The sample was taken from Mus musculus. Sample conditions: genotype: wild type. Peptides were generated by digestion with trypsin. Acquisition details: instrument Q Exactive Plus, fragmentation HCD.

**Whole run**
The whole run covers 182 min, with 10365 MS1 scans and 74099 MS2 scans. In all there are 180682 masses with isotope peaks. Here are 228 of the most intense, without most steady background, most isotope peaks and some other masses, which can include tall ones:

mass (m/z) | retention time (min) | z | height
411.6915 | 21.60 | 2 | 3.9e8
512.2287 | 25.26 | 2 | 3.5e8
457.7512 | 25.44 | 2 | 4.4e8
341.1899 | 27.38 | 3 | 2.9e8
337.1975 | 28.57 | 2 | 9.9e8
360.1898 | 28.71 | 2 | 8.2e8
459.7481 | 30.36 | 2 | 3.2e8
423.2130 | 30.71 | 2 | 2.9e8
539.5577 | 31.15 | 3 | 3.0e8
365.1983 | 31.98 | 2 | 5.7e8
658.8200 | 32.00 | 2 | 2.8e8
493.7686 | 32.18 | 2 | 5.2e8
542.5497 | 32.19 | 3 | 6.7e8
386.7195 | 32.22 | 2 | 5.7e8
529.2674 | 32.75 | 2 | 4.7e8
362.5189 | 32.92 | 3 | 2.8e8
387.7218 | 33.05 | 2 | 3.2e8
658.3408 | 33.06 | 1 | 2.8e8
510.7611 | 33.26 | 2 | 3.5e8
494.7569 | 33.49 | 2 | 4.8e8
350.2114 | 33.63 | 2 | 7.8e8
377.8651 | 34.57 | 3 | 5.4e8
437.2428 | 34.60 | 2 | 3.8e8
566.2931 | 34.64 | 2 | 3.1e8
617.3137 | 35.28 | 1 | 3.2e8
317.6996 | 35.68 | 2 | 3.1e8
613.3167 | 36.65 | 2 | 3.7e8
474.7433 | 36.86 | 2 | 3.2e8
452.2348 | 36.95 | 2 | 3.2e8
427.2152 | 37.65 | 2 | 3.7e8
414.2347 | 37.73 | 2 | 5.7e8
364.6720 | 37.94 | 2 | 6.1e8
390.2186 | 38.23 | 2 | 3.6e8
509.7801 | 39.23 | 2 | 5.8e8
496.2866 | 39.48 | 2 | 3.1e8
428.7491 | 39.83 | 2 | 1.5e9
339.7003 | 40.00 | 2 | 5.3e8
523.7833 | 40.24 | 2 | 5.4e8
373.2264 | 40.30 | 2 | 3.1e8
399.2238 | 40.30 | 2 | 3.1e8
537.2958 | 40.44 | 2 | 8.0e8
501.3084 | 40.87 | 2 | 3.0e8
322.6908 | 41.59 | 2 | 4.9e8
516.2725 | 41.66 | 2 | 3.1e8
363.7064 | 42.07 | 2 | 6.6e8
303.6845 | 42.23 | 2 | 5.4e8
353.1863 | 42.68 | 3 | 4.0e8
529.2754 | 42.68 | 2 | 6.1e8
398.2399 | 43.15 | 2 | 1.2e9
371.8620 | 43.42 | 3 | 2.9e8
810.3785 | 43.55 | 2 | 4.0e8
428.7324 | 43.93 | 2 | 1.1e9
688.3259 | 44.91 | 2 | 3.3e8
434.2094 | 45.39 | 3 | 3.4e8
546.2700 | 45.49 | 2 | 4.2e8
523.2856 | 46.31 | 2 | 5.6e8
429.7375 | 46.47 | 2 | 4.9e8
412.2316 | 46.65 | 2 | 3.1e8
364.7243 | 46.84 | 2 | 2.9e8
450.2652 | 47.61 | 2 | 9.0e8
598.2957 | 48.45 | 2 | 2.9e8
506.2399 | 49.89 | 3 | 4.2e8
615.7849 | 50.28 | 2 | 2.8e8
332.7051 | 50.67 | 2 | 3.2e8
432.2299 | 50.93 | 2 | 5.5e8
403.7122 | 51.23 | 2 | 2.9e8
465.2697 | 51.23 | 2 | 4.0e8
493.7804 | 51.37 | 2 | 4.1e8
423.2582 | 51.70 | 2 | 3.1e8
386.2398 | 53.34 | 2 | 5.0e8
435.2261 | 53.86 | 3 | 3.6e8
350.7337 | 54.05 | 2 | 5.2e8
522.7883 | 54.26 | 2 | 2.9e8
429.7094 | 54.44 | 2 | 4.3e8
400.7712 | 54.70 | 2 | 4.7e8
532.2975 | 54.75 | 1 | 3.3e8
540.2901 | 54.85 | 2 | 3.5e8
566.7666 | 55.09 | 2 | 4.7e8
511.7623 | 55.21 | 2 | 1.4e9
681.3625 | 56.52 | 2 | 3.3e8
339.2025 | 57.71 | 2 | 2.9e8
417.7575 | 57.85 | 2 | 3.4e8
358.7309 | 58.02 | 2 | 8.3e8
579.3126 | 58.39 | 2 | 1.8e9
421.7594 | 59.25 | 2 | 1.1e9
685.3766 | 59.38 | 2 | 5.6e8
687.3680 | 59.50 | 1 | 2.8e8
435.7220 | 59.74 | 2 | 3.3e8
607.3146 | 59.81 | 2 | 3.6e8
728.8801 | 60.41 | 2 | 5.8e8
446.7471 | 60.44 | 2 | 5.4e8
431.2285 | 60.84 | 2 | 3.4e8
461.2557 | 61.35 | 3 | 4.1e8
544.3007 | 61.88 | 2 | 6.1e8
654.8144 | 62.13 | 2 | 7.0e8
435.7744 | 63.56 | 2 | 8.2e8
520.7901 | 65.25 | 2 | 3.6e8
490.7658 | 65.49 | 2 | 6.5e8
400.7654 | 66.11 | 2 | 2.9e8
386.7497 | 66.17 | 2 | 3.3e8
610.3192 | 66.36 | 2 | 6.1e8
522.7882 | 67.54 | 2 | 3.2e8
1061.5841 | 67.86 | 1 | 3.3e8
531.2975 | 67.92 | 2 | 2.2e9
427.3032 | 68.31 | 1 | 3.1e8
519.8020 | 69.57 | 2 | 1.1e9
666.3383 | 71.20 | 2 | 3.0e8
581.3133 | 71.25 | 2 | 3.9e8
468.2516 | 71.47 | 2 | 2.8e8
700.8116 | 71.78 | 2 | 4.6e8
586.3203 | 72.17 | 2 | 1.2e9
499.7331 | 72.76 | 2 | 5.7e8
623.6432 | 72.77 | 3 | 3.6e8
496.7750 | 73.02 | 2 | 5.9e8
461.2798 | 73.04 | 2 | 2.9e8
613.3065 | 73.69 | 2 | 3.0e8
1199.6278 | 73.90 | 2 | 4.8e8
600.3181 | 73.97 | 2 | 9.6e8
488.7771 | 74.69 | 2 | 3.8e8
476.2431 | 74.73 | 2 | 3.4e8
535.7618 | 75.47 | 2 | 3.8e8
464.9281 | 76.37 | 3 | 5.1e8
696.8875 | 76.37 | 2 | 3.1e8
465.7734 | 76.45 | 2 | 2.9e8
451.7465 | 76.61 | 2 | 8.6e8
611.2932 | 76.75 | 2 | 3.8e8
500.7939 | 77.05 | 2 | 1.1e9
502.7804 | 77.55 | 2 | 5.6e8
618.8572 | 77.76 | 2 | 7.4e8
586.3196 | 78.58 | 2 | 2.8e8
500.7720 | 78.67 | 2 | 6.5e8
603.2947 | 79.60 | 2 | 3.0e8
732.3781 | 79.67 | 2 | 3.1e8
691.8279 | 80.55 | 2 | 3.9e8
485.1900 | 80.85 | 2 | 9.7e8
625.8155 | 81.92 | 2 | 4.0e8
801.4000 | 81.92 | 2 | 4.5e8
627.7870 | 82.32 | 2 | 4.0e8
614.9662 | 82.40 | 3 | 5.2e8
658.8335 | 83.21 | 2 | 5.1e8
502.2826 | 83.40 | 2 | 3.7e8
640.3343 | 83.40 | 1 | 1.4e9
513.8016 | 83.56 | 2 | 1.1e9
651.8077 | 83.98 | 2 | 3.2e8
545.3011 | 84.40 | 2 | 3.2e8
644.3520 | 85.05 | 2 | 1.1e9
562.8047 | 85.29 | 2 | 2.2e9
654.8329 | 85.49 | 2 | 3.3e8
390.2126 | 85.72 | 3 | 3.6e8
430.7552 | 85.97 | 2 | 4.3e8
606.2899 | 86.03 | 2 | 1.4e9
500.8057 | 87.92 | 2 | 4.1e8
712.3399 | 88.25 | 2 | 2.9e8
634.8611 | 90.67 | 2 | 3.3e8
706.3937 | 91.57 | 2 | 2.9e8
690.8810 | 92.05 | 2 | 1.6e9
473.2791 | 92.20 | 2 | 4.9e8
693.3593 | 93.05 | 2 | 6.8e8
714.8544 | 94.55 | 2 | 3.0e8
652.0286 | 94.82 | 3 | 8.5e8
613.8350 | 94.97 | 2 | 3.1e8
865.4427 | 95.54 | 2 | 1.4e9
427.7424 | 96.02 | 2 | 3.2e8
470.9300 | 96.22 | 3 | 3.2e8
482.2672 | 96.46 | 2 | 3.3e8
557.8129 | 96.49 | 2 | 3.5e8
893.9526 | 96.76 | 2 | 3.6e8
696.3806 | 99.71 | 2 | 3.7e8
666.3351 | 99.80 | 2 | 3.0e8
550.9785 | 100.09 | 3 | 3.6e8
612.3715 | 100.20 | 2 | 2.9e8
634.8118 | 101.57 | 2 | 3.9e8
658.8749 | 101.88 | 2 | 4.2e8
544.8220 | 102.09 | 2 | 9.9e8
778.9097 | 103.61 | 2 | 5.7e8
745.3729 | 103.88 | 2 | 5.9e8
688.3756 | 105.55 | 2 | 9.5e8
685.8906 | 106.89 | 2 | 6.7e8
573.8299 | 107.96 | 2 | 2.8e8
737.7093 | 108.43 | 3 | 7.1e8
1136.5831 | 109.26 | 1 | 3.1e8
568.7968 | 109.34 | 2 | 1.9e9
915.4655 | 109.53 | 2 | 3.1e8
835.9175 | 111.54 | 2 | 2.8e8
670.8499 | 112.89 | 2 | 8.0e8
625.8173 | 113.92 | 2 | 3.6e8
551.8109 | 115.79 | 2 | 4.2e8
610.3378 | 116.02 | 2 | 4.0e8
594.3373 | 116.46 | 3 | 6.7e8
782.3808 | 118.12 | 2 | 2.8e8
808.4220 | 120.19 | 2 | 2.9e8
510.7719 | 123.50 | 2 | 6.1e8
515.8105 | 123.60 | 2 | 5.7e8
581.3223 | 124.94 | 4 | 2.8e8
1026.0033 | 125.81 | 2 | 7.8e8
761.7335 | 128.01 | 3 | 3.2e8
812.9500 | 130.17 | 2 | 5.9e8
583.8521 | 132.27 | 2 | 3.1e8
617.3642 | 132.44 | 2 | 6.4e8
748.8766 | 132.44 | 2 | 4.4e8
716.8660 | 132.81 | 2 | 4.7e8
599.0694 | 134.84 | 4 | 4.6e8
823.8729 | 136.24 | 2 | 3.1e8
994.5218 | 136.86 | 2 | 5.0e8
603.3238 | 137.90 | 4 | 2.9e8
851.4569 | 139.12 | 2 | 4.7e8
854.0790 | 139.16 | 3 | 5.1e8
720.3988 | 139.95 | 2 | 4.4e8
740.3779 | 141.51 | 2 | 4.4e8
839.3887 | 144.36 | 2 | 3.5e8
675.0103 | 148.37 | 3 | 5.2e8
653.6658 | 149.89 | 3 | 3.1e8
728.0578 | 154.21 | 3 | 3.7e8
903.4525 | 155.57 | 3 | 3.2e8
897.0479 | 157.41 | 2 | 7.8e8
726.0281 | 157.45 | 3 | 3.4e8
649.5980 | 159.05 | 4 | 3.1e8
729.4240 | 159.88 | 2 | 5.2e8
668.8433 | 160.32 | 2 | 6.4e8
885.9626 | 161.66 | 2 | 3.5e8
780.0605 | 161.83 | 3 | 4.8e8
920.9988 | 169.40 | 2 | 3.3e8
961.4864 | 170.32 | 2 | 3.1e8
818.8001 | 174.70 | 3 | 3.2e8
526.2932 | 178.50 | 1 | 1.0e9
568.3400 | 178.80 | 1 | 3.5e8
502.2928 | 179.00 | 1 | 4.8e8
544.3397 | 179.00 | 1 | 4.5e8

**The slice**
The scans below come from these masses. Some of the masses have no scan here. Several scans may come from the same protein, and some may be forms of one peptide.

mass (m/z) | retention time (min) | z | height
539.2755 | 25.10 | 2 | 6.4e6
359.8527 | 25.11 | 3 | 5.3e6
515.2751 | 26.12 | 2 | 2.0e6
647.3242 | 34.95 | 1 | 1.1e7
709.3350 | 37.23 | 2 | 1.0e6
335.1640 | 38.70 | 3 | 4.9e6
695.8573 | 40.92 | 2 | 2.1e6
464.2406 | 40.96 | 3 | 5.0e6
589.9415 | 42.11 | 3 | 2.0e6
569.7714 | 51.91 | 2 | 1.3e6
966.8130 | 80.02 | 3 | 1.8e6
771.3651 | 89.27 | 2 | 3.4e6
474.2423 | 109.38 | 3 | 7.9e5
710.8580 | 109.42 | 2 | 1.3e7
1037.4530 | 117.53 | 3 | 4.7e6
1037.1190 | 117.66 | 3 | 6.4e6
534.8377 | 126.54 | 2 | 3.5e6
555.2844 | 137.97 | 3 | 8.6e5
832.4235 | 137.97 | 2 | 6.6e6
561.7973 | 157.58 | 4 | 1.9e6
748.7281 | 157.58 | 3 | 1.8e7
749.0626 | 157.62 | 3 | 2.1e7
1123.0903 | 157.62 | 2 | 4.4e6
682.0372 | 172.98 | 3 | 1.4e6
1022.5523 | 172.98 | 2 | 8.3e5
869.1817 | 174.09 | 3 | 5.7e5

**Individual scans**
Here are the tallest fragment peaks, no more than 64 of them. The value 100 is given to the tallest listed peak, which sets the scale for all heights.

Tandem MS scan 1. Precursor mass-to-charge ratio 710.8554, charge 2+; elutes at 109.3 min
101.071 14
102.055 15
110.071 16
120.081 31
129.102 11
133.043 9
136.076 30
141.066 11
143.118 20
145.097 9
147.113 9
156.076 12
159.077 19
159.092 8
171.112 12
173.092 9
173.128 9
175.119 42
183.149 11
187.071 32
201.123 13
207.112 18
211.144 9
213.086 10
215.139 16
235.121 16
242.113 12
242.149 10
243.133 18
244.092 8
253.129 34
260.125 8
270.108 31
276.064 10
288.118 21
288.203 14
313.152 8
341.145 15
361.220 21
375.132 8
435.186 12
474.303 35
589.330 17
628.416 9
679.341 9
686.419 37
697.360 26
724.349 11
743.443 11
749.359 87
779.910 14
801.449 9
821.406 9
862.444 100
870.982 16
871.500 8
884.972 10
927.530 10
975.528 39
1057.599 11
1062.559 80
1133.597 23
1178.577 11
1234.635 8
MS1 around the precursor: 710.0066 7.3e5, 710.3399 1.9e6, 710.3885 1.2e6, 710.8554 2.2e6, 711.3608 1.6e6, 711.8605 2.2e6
Peaks accounted for: 102.055 = immonium E, 133.043 = immonium C(cam), 145.097 = internal TA-CO, 159.077 = a2, 173.092 = internal TA, 173.128 = internal SL-CO, 175.119 = y1, 187.071 = b2, 201.123 = internal SL, 260.125 = a3, 270.108 = b3-H2O, 276.064 = internal C[+57.0215]N[+0.9840], 288.118 = b3, 341.145 = b4-H2O, 361.220 = y3, 474.303 = y4, 589.330 = y5, 749.359 = y6, 862.444 = y7, 975.528 = y8, 1062.559 = y9, 1133.597 = y10, 1234.635 = y11
Candidate peptides:
1. GETASLLC[+57.0215]N[+0.9840]ISVR [high]

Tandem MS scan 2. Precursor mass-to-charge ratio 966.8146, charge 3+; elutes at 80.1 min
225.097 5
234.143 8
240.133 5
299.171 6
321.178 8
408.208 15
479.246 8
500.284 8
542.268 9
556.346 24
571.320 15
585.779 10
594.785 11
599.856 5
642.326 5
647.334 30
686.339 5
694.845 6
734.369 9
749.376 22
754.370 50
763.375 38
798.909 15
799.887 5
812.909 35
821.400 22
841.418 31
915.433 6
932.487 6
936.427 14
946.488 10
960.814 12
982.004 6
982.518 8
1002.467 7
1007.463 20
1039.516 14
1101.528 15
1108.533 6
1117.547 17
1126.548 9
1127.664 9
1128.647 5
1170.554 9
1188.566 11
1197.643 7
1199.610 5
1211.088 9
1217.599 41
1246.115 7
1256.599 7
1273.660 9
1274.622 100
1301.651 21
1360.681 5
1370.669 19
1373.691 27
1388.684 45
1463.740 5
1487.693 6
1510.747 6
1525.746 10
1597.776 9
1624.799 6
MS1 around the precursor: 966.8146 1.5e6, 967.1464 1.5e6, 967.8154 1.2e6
Peaks accounted for: 225.097 = internal SH, 234.143 = y2, 240.133 = internal PAA, 321.178 = y3, 408.208 = y4, 479.246 = y5, 500.284 = b4, 542.268 = b10-H2O++, 571.320 = b5, 585.779 = b11-H2O++, 594.785 = b11++, 642.326 = b12-H2O++, 647.334 = y7, 694.845 = b13++, 734.369 = y8, 754.370 = b14-H2O++, 763.375 = b14++, 812.909 = b15++, 821.400 = y9, 841.418 = b16++, 915.433 = b8, 936.427 = y10, 946.488 = b18++, 960.814 = precursor-H2O+++, 982.004 = b19++, 1002.467 = b9, 1007.463 = y11, 1039.516 = b20++, 1101.528 = b10, 1117.547 = b22-H2O++, 1126.548 = b22++, 1170.554 = b11-H2O, 1188.566 = b11, 1217.599 = y13, 1246.115 = b25++, 1273.660 = a12, 1274.622 = y14, 1301.651 = b12, 1360.681 = a13, 1370.669 = b13-H2O, 1373.691 = y15, 1388.684 = b13, 1510.747 = y16, 1525.746 = b14, 1597.776 = y17, 1624.799 = b15
Candidate peptides:
1. RLTEAPSC[+57.0215]SVSISHVGPIADSSPAASSSK [high]

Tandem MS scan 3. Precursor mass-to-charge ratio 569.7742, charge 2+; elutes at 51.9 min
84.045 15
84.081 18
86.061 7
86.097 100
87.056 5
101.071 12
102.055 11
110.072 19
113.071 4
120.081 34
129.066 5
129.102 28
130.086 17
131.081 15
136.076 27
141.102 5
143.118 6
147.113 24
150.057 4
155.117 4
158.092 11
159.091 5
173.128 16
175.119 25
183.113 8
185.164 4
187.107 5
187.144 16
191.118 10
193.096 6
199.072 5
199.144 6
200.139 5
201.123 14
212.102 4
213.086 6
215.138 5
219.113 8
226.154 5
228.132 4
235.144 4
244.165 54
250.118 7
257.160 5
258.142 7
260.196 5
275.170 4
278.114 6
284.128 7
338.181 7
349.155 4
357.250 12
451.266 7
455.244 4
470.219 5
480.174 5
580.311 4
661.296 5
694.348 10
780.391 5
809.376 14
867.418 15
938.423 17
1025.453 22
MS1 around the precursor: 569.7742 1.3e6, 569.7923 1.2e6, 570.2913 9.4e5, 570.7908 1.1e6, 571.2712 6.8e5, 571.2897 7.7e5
Peaks accounted for: 84.045 = immonium E-H2O, 86.097 = immonium L/I, 87.056 = immonium N, 102.055 = immonium E, 136.076 = immonium Y, 158.092 = y1-NH3, 173.128 = a2, 175.119 = y1, 183.113 = b2-H2O, 201.123 = b2, 338.181 = y2, 451.266 = y3, 580.311 = y4, 694.348 = y5, 809.376 = y6, 938.423 = y7, 1025.453 = y8
Candidate peptides:
1. LSEDNELYR [high]

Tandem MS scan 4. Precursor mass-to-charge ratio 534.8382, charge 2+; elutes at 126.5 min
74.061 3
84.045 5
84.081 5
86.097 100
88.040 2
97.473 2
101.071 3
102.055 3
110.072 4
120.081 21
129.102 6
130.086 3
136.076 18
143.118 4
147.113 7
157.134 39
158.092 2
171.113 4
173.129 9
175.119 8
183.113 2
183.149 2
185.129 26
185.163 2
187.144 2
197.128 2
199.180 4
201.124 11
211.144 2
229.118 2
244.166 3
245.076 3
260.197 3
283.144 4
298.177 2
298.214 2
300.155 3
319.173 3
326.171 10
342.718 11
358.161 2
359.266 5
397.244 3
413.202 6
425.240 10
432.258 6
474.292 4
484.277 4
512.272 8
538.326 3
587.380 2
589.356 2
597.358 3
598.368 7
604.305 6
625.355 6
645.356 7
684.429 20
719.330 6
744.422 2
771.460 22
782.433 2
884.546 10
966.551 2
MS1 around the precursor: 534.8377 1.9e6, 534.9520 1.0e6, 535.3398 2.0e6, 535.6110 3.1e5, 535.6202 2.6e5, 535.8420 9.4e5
Peaks accounted for: 84.081 = immonium K-NH3, 86.097 = immonium L/I, 88.040 = immonium D, 129.102 = y1-H2O, 130.086 = y1-NH3, 147.113 = y1, 157.134 = a2, 173.129 = internal IS-CO, 183.113 = internal IS-H2O, 183.149 = internal PL-CO, 185.129 = b2, 201.124 = internal IS, 211.144 = internal PL, 229.118 = internal LD, 260.197 = y2, 298.177 = internal ISP, 298.214 = b3, 326.171 = internal PLD, 342.718 = y6++, 359.266 = y3, 413.202 = internal SPLD, 425.240 = internal PLDV, 474.292 = y4, 538.326 = internal PLDVI, 587.380 = y5, 684.429 = y6, 771.460 = y7, 884.546 = y8
Candidate peptides:
1. ALISPLDVIK [high]

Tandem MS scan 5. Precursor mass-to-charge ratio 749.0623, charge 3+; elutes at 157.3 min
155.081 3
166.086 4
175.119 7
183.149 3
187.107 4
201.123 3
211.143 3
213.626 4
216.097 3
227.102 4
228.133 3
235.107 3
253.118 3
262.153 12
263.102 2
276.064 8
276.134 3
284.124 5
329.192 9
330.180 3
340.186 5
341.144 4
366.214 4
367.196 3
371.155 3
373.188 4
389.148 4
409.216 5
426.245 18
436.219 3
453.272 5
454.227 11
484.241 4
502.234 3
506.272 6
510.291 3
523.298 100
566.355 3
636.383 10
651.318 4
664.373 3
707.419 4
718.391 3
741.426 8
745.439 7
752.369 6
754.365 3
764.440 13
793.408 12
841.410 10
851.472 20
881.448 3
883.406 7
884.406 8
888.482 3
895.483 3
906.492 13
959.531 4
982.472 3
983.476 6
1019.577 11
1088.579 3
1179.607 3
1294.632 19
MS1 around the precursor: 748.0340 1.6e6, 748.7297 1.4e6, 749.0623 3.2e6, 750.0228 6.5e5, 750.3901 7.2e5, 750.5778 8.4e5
Peaks accounted for: 155.081 = internal GP, 175.119 = y1, 183.149 = internal PL-CO, 187.107 = internal VS, 211.143 = internal PL, 213.626 = y4++, 216.097 = internal SGA, 227.102 = internal EP, 262.153 = y5++, 276.064 = internal C[+57.0215]N[+0.9840], 284.124 = internal PGE, 329.192 = y3, 340.186 = internal EPL, 341.144 = internal GPGE, 389.148 = internal LC[+57.0215]N[+0.9840], 409.216 = y4-NH3, 426.245 = y4, 436.219 = b5-H2O, 453.272 = internal PLEL, 454.227 = b5, 502.234 = internal LLC[+57.0215]N[+0.9840], 506.272 = y5-NH3, 523.298 = y5, 566.355 = internal PLELL, 636.383 = y6, 707.419 = y7, 764.440 = y8, 793.408 = b8, 851.472 = y9, 888.482 = b9-H2O, 906.492 = b9, 1019.577 = b10, 1179.607 = b11, 1294.632 = b12
Candidate peptides:
1. IGPGEPLELLC[+57.0215]N[+0.9840]VSGALPPPGR as its M+1 isotope [medium]
2. IGPGEPLELLC[+57.0215]NVSGALPPPGR as its M+2 isotope [very low]
A deamidated peptide is hard to tell from a heavier isotope of the unmodified one.

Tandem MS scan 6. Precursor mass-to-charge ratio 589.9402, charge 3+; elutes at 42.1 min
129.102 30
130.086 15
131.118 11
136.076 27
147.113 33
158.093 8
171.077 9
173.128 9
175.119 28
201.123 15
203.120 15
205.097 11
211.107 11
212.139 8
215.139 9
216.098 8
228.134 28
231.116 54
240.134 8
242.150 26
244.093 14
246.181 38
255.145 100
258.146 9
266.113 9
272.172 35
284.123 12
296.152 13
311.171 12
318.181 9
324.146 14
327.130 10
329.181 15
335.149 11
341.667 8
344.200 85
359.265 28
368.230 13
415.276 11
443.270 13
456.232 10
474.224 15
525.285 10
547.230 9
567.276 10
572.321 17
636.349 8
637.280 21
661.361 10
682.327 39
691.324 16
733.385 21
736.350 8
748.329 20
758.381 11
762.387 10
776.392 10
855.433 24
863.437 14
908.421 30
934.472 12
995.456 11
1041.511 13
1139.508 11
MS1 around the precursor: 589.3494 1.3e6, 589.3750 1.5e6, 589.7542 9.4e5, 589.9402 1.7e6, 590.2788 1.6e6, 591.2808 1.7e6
Peaks accounted for: 158.093 = y1-NH3, 175.119 = y1, 211.107 = b2-NH3, 228.134 = b2, 341.667 = y6++, 456.232 = y4, 682.327 = y6, 908.421 = y8, 995.456 = y9, 1139.508 = y11
Candidate peptides:
1. VQLC[+57.0215]GAGSSPEPEHGSR [fairly high]

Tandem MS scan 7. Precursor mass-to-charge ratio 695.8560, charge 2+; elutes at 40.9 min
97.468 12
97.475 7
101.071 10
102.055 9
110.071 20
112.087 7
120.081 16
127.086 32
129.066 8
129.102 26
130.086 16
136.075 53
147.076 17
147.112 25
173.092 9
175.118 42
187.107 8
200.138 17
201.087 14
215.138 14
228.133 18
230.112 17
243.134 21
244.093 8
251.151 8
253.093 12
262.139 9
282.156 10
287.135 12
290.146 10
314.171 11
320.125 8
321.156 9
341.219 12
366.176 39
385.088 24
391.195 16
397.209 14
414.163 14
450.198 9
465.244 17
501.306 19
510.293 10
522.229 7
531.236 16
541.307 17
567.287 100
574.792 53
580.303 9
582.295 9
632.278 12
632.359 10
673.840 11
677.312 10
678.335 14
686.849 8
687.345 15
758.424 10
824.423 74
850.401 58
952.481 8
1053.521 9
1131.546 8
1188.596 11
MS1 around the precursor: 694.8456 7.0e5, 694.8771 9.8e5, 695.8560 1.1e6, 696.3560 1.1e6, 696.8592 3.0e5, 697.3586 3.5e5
Peaks accounted for: 101.071 = internal AG-CO, 102.055 = immonium E, 112.087 = immonium R-NH3, 129.066 = internal AG, 136.075 = immonium Y, 173.092 = internal EA-CO, 175.118 = y1, 201.087 = internal EA, 215.138 = a2, 230.112 = internal AGT, 243.134 = b2, 244.093 = internal DAG, 314.171 = b3, 321.156 = y2-NH3, 541.307 = b5, 567.287 = y5, 574.792 = y11++, 686.849 = precursor-H2O++, 687.345 = precursor-NH3++, 824.423 = b8, 850.401 = y8, 952.481 = b10, 1053.521 = b11, 1131.546 = y11-NH3
Candidate peptides:
1. LEAARPADAGTYR [high]

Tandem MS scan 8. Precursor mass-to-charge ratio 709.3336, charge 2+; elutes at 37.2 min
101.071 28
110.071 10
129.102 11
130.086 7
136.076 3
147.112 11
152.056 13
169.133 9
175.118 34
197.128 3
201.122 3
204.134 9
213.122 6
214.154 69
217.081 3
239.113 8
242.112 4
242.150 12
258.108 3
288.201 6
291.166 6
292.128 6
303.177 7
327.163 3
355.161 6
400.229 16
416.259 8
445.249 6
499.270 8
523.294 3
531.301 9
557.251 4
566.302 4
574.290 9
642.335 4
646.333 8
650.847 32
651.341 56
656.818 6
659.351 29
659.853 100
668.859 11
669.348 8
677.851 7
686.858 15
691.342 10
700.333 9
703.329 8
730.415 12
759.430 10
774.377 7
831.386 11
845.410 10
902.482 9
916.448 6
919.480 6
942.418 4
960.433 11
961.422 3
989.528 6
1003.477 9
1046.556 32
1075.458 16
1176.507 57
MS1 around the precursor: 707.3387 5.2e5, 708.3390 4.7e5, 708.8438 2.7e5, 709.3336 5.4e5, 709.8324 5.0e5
Peaks accounted for: 101.071 = a1, 175.118 = y1, 214.154 = a2, 242.150 = b2, 445.249 = y4, 574.290 = y5, 703.329 = y6, 831.386 = y7, 942.418 = y8-H2O, 960.433 = y8, 1075.458 = y9, 1176.507 = y10
Candidate peptides:
1. [+57.0215]-ALTDEQEEQAAR [low]

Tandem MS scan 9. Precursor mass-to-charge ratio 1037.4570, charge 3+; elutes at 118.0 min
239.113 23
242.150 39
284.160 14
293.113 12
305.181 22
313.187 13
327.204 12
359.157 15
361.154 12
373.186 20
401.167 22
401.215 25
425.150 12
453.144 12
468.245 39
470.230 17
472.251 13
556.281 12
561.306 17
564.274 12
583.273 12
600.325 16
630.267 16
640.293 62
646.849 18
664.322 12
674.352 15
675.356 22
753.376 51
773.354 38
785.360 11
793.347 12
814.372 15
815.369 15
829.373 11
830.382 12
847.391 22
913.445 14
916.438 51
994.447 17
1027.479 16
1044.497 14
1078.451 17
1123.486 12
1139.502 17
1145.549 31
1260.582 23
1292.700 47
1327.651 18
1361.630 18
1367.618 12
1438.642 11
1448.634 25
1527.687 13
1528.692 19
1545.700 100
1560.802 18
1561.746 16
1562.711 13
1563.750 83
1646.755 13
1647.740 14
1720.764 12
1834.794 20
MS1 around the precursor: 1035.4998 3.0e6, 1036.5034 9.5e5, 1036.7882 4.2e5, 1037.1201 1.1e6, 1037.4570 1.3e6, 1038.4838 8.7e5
Peaks accounted for: 242.150 = b2, 293.113 = internal YE, 305.181 = y3, 313.187 = b3, 401.167 = internal PSTD, 425.150 = internal C[+57.0215]YT, 453.144 = internal YEC[+57.0215], 468.245 = y4, 564.274 = y10-H2O++, 583.273 = y5, 640.293 = y6, 753.376 = y7, 773.354 = y14++, 815.369 = y15-NH3++, 829.373 = b8-H2O, 830.382 = b8-H2O isotope, 847.391 = b8, 916.438 = y8, 1027.479 = y9-NH3, 1044.497 = y9, 1139.502 = b10, 1145.549 = y10, 1260.582 = y11, 1361.630 = y12, 1448.634 = y13, 1527.687 = y14-H2O, 1528.692 = y14-NH3, 1545.700 = y14, 1646.755 = y15
Candidate peptides:
1. LQAQDSGFYEC[+57.0215]YTPSTDTQYLGN[+0.9840]YSAK as its M+2 isotope [fairly high]

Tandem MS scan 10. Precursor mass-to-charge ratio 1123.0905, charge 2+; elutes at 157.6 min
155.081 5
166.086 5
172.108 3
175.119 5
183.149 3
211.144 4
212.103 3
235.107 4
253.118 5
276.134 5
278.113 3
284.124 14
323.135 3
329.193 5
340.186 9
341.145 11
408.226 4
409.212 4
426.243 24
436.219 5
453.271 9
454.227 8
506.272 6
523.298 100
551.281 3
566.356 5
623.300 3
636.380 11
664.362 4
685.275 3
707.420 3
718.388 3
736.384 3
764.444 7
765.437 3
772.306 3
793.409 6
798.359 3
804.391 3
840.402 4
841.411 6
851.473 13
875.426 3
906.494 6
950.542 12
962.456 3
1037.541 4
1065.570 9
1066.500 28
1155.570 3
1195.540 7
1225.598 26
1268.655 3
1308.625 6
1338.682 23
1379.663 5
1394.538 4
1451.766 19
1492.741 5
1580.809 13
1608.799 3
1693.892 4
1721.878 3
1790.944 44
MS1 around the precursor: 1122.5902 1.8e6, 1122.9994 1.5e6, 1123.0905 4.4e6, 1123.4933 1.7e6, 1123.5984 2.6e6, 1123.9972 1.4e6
Peaks accounted for: 155.081 = internal GP, 175.119 = y1, 183.149 = internal PL-CO, 211.144 = internal PL, 212.103 = internal GPG, 284.124 = internal PGE, 329.193 = y3, 340.186 = internal EPL, 341.145 = internal GPGE, 426.243 = y4, 436.219 = b5-H2O, 453.271 = internal PLEL, 454.227 = b5, 506.272 = y5-NH3, 523.298 = y5, 551.281 = b6, 566.356 = internal PLELL, 623.300 = internal PGEPLE, 636.380 = y6, 664.362 = b7, 707.420 = y7, 764.444 = y8, 793.409 = b8, 851.473 = y9, 906.494 = b9, 950.542 = y10, 1037.541 = y20++, 1065.570 = y11, 1225.598 = y12, 1338.682 = y13, 1451.766 = y14, 1580.809 = y15, 1608.799 = b16, 1693.892 = y16, 1721.878 = b17, 1790.944 = y17
Candidate peptides:
1. IGPGEPLELLC[+57.0215]N[+0.9840]VSGALPPPGR as its M+1 isotope [fairly high]

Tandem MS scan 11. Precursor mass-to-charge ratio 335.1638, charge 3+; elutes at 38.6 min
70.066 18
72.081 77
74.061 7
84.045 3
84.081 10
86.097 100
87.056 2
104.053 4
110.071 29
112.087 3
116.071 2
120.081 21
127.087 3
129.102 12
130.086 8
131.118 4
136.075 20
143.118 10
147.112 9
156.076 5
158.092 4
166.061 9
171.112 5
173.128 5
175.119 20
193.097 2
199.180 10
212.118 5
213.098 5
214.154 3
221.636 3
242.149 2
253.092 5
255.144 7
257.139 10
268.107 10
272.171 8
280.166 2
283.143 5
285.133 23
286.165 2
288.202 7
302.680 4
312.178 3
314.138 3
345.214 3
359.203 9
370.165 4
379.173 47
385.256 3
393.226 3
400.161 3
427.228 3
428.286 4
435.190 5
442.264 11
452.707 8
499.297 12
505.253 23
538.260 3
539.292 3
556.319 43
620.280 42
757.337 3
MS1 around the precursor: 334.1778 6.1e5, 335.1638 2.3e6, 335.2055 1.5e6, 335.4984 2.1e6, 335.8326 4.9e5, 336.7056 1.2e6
Peaks accounted for: 72.081 = immonium V, 86.097 = immonium L/I, 110.071 = immonium H, 112.087 = immonium R-NH3, 120.081 = immonium F, 158.092 = y1-NH3, 175.119 = y1, 253.092 = internal HD, 257.139 = internal FH-CO, 285.133 = internal FH, 288.202 = y2, 370.165 = y6-H2O++, 379.173 = y6++, 400.161 = internal FHD, 452.707 = y7++, 505.253 = y4, 620.280 = y5, 757.337 = y6
Candidate peptides:
1. VFHDGC[+57.0215]LR [high]

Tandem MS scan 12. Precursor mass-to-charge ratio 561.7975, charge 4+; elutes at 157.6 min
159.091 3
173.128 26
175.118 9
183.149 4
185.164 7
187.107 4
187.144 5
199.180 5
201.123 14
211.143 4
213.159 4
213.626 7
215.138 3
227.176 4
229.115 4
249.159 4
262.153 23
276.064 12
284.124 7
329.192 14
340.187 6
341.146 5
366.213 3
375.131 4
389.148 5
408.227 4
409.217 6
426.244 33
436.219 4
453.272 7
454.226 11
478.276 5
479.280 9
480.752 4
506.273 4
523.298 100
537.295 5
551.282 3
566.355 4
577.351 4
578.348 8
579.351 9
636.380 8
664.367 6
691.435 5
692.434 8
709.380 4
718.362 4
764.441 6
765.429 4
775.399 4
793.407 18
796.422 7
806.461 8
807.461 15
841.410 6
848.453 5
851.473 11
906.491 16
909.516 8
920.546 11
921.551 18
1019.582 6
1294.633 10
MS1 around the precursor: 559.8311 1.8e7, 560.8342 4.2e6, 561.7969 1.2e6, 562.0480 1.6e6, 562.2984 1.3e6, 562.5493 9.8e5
Peaks accounted for: 175.118 = y1, 183.149 = internal PL-CO, 187.107 = internal VS, 199.180 = internal LL-CO, 211.143 = internal PL, 213.626 = y4++, 227.176 = internal LL, 262.153 = y5++, 276.064 = internal C[+57.0215]N[+0.9840], 284.124 = internal PGE, 329.192 = y3, 340.187 = internal EPL, 341.146 = internal GPGE, 375.131 = internal C[+57.0215]N[+0.9840]V, 389.148 = internal LC[+57.0215]N[+0.9840], 409.217 = y4-NH3, 426.244 = y4, 436.219 = b5-H2O, 453.272 = internal PLEL, 454.226 = b5, 506.273 = y5-NH3, 523.298 = y5, 551.282 = b6, 566.355 = internal PLELL, 636.380 = y6, 664.367 = b7, 764.441 = y8, 775.399 = b8-H2O, 793.407 = b8, 851.473 = y9, 906.491 = b9, 1019.582 = b10, 1294.633 = b12
Candidate peptides:
1. IGPGEPLELLC[+57.0215]N[+0.9840]VSGALPPPGR [fairly high]

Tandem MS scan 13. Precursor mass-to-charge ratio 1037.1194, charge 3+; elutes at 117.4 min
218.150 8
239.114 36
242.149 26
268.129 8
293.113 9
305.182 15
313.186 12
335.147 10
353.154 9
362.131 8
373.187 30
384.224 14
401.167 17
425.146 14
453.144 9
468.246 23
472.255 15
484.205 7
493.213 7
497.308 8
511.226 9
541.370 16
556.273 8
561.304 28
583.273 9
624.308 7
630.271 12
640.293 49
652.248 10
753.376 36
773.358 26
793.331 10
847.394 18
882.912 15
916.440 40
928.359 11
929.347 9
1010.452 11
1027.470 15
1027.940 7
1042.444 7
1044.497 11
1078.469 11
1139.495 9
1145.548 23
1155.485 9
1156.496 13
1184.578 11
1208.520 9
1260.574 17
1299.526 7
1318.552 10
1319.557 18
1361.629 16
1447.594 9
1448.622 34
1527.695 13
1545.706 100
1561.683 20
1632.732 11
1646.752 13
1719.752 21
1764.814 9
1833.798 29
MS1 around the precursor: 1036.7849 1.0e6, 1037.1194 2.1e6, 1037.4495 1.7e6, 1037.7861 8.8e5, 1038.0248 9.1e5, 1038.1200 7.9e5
Peaks accounted for: 218.150 = y2, 242.149 = b2, 293.113 = internal YE, 305.182 = y3, 313.186 = b3, 401.167 = internal PSTD, 425.146 = internal C[+57.0215]YT, 453.144 = internal YEC[+57.0215], 468.246 = y4, 556.273 = b5, 583.273 = y5, 630.271 = internal PSTDTQ, 640.293 = y6, 753.376 = y7, 773.358 = y14++, 847.394 = b8, 916.440 = y8, 1010.452 = b9, 1027.470 = y9-NH3, 1044.497 = y9, 1139.495 = b10, 1145.548 = y10, 1260.574 = y11, 1299.526 = b11, 1361.629 = y12, 1527.695 = y14-H2O, 1545.706 = y14, 1646.752 = y15
Candidate peptides:
1. LQAQDSGFYEC[+57.0215]YTPSTDTQYLGN[+0.9840]YSAK as its M+1 isotope [fairly high]

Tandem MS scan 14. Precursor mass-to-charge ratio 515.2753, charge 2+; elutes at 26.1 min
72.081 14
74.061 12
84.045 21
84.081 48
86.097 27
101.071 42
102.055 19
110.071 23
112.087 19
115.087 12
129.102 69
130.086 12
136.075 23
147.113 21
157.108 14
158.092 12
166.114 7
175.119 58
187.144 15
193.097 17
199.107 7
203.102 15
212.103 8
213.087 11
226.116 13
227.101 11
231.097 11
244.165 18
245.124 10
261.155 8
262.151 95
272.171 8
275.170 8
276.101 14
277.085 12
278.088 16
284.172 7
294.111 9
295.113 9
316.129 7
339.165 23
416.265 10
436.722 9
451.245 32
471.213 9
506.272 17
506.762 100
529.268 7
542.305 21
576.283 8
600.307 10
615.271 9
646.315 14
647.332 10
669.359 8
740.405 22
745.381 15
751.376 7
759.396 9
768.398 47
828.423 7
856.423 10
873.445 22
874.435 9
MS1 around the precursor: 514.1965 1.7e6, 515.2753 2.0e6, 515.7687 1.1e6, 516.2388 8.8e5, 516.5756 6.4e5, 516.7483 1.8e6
Peaks accounted for: 84.045 = immonium E-H2O, 86.097 = immonium L/I, 102.055 = immonium E, 112.087 = immonium R-NH3, 157.108 = y1-H2O, 158.092 = y1-NH3, 175.119 = y1, 245.124 = y2-NH3, 262.151 = y2, 506.272 = precursor-H2O++, 506.762 = precursor-NH3++, 542.305 = b5, 646.315 = y6, 740.405 = a7, 751.376 = b7-NH3, 759.396 = y7, 768.398 = b7, 856.423 = y8-NH3, 873.445 = y8
Candidate peptides:
1. RNISAPESR [high]

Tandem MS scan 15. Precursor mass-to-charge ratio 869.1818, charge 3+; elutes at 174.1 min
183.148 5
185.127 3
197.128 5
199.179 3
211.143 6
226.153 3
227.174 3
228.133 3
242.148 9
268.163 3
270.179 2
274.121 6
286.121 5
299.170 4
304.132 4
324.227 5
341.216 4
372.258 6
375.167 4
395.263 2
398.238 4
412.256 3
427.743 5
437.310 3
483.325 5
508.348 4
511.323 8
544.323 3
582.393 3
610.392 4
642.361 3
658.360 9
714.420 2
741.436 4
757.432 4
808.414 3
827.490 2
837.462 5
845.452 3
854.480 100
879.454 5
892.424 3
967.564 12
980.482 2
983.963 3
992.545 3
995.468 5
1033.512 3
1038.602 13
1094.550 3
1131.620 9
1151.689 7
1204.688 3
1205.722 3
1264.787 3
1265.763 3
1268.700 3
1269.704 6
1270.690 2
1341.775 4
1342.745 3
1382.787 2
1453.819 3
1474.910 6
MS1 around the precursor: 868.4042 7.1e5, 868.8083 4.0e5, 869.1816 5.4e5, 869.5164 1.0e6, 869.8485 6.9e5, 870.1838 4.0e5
Peaks accounted for: 183.148 = internal PI-CO, 185.127 = internal AL, 197.128 = internal PV, 199.179 = internal IL-CO, 211.143 = internal PI, 227.174 = internal IL, 228.133 = internal GGL, 242.148 = b3, 270.179 = internal LVG, 299.170 = internal GGLA, 324.227 = internal PIL, 341.216 = b4, 395.263 = internal LAIP, 398.238 = b5, 427.743 = y9++, 437.310 = internal PILL, 483.325 = a6, 508.348 = internal PILLA, 511.323 = b6, 544.323 = y6, 582.393 = a7, 610.392 = b7, 658.360 = y7, 741.436 = b8, 757.432 = y8, 837.462 = b10-H2O, 854.480 = y9, 967.564 = y10, 1038.602 = y11, 1131.620 = b12, 1151.689 = y12, 1264.787 = y13, 1341.775 = b14, 1474.910 = y15
Candidate peptides:
1. GALVGLVMGGLYPILLAIPVNGGLAAR [high]

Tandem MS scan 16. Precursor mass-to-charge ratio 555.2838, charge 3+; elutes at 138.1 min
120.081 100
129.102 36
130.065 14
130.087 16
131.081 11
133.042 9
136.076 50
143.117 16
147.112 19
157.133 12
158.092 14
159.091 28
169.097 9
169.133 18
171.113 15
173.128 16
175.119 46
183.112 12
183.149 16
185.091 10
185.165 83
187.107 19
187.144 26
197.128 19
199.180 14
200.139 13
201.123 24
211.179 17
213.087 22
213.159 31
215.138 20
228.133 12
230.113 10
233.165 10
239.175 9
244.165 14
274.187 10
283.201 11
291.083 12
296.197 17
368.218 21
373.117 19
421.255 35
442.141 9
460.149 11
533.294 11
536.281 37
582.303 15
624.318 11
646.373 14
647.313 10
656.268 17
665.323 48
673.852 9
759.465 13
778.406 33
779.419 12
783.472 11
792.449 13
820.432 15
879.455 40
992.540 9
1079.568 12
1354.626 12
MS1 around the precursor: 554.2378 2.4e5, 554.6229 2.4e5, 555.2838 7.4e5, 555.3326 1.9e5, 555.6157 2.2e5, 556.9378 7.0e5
Peaks accounted for: 120.081 = immonium F, 133.042 = immonium C(cam), 158.092 = y1-NH3, 173.128 = internal SL-CO, 175.119 = y1, 183.112 = internal SL-H2O, 185.091 = internal PD-CO, 185.165 = a2, 187.144 = internal LT-CO, 197.128 = internal LT-H2O, 201.123 = internal SL, 213.087 = internal PD, 213.159 = b2, 215.138 = internal LT, 274.187 = y2, 373.117 = internal PDC[+57.0215], 421.255 = y3, 460.149 = internal PDC[+57.0215]S, 536.281 = y4, 647.313 = y5-H2O, 665.323 = y5, 778.406 = y6, 879.455 = y7, 992.540 = y8, 1079.568 = y9, 1354.626 = y11
Candidate peptides:
1. VIPDC[+57.0215]SLTLEDFVR [high]

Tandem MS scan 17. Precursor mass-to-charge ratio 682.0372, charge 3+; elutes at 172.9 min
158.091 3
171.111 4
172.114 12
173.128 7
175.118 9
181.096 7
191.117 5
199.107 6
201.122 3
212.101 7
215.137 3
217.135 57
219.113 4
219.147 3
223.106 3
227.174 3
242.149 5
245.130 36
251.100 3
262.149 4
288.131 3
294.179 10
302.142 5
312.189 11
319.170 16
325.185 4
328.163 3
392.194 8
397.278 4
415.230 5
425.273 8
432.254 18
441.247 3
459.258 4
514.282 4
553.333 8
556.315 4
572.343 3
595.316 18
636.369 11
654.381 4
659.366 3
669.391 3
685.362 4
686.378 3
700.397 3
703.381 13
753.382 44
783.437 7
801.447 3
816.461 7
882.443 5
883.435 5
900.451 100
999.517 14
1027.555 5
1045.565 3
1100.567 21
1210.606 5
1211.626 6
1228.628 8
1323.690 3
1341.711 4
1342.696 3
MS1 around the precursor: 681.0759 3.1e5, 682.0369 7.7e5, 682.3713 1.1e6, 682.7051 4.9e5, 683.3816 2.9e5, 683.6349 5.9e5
Peaks accounted for: 158.091 = y1-NH3, 171.111 = internal LG, 173.128 = internal TV-CO, 175.118 = y1, 181.096 = internal PT-H2O, 191.117 = internal FA-CO, 199.107 = internal PT, 201.122 = internal TV, 215.137 = internal TL, 217.135 = a2, 219.113 = internal FA, 223.106 = internal SY-CO, 227.174 = internal LL, 242.149 = internal LQ, 245.130 = b2, 251.100 = internal SY, 262.149 = y2, 294.179 = internal PTL-H2O, 302.142 = y3-NH3, 312.189 = internal PTL, 319.170 = y3, 392.194 = b3, 415.230 = y4-NH3, 425.273 = internal PTLL, 432.254 = y4, 459.258 = internal LFPT, 553.333 = internal PTLLQ, 595.316 = y5, 654.381 = internal PTLLQT, 703.381 = b6, 753.382 = y7, 816.461 = b7, 882.443 = y8-H2O, 883.435 = y8-NH3, 900.451 = y8, 999.517 = y9, 1027.555 = b9-H2O, 1045.565 = b9, 1100.567 = y10, 1210.606 = y11-H2O, 1228.628 = y11, 1323.690 = y12-H2O, 1341.711 = y12
Candidate peptides:
1. MLFPTLLQTVFASYLGSR [high]

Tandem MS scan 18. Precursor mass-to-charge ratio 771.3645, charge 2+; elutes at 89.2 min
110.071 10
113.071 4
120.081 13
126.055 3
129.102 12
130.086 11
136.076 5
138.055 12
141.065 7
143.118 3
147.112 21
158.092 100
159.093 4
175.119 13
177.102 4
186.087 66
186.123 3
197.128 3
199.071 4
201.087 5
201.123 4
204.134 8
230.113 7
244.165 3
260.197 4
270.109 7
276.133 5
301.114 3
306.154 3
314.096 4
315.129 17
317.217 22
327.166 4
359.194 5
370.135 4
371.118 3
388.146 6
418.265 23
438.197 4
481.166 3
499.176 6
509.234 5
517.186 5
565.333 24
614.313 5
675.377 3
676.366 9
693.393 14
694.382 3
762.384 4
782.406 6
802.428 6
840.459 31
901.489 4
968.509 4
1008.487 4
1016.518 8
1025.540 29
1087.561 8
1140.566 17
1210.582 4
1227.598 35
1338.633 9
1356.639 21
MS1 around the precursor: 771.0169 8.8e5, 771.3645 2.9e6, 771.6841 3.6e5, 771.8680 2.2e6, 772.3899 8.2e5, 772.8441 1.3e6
Peaks accounted for: 120.081 = immonium F, 129.102 = y1-H2O, 130.086 = y1-NH3, 147.112 = y1, 158.092 = a3, 159.093 = a3 isotope, 186.087 = b3, 260.197 = y2, 276.133 = internal QF, 301.114 = internal DGQ, 315.129 = b4, 317.217 = y3, 388.146 = internal SDGQ, 418.265 = y4, 499.176 = b6-H2O, 517.186 = b6, 565.333 = y5, 675.377 = y6-H2O, 676.366 = y6-NH3, 693.393 = y6, 840.459 = y7, 968.509 = y8, 1025.540 = y9, 1140.566 = y10, 1210.582 = y11-NH3, 1227.598 = y11, 1338.633 = y12-H2O, 1356.639 = y12
Candidate peptides:
1. AGGESDGQFQFTGIK [medium]

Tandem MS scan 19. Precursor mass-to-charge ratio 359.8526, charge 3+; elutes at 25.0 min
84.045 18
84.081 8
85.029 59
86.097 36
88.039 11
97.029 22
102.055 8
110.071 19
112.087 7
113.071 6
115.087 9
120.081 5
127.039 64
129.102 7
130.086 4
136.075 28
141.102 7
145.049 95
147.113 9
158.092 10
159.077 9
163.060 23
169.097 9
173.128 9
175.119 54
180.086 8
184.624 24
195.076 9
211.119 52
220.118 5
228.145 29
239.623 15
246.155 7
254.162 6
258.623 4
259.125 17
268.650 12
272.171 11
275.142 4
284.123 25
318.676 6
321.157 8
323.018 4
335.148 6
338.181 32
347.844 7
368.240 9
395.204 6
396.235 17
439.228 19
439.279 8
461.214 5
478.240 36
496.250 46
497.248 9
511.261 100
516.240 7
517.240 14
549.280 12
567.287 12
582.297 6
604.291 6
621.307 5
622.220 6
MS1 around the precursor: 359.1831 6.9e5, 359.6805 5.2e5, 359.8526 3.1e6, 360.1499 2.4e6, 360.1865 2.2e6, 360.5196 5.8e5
Against scan 7, the neutral mass is about 313.16 Da lighter. The peaks in common include that scan's y1 and y5. Moved by the same mass: scan 7's b5 to 228.145 (b2 here), b8 to 511.261 (b5 here).
Peaks accounted for: 88.039 = immonium D, 112.087 = immonium R-NH3, 136.075 = immonium Y, 141.102 = internal PA-CO, 158.092 = y1-NH3, 159.077 = internal GT, 169.097 = internal PA, 175.119 = y1, 211.119 = b2-NH3, 220.118 = y3++, 228.145 = b2, 239.623 = y4-H2O++, 254.162 = internal RP, 275.142 = y5-H2O++, 284.123 = internal PAD, 321.157 = y2-NH3, 338.181 = y2, 368.240 = a4, 396.235 = b4, 439.228 = y3, 478.240 = y4-H2O, 496.250 = y4, 511.261 = b5, 549.280 = y5-H2O, 567.287 = y5, 582.297 = b6, 621.307 = b7-H2O
Candidate peptides:
1. ARPADAGTYR [high]

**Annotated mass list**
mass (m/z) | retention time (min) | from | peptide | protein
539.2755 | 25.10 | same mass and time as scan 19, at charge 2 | ARPADAGTYR | Igsf8
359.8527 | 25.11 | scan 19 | ARPADAGTYR | Igsf8
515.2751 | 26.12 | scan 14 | RNISAPESR | Mrpl44
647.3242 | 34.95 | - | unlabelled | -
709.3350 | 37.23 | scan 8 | [+57.0215]-ALTDEQEEQAAR (uncertain) | Phf24, if the peptide is right
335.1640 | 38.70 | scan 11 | VFHDGC[+57.0215]LR | Phf24
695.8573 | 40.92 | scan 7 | LEAARPADAGTYR | Igsf8
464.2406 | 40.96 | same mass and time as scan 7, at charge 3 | LEAARPADAGTYR | Igsf8
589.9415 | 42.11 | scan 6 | VQLC[+57.0215]GAGSSPEPEHGSR | Begain
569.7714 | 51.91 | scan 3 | LSEDNELYR | Begain
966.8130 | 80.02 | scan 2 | RLTEAPSC[+57.0215]SVSISHVGPIADSSPAASSSK | Phf24
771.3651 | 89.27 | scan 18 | AGGESDGQFQFTGIK (uncertain) | -
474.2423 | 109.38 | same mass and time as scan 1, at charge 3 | GETASLLC[+57.0215]N[+0.9840]ISVR | Igsf8
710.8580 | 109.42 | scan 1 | GETASLLC[+57.0215]N[+0.9840]ISVR | Igsf8
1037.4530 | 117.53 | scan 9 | LQAQDSGFYEC[+57.0215]YTPSTDTQYLGN[+0.9840]YSAK as its M+2 isotope | Igsf8
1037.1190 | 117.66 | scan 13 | LQAQDSGFYEC[+57.0215]YTPSTDTQYLGN[+0.9840]YSAK as its M+1 isotope | Igsf8
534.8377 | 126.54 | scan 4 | ALISPLDVIK | Slc25a19
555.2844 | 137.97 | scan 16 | VIPDC[+57.0215]SLTLEDFVR | Phf24
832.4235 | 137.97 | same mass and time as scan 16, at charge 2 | VIPDC[+57.0215]SLTLEDFVR | Phf24
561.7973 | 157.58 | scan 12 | IGPGEPLELLC[+57.0215]N[+0.9840]VSGALPPPGR | Igsf8
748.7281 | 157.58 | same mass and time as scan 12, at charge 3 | IGPGEPLELLC[+57.0215]N[+0.9840]VSGALPPPGR | Igsf8
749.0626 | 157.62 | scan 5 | IGPGEPLELLC[+57.0215]N[+0.9840]VSGALPPPGR as its M+1 isotope (uncertain) | Igsf8
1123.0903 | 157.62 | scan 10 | IGPGEPLELLC[+57.0215]N[+0.9840]VSGALPPPGR as its M+1 isotope | Igsf8
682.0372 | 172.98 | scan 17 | MLFPTLLQTVFASYLGSR | Tmem126a
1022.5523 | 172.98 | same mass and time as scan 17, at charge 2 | MLFPTLLQTVFASYLGSR | Tmem126a
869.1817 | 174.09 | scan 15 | GALVGLVMGGLYPILLAIPVNGGLAAR | Tmem126a

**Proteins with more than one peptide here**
- Scans 1, 5, 7, 9, 10, 12, 13 and 19: 5 peptides of Immunoglobulin superfamily member 8 (Igsf8, Q8R366). These scans cover residues 115-141, 314-335, 391-403 and 453-465 of its 611 residues.
- Scans 2, 11 and 16: 3 peptides of PHD finger protein 24 (Phf24, Q80TL4). These scans cover residues 153-160, 212-225 and 327-355 of its 400 residues. Scan 8 may belong here too.
- Scans 3 and 6: 2 peptides of Brain-enriched guanylate kinase-associated protein (Begain, Q68EF6). These scans cover residues 113-121 and 533-549 of its 600 residues.
- Scans 15 and 17: 2 peptides of Transmembrane protein 126A (Tmem126a, Q9D8Y1). These scans cover residues 107-133 and 160-177 of its 196 residues.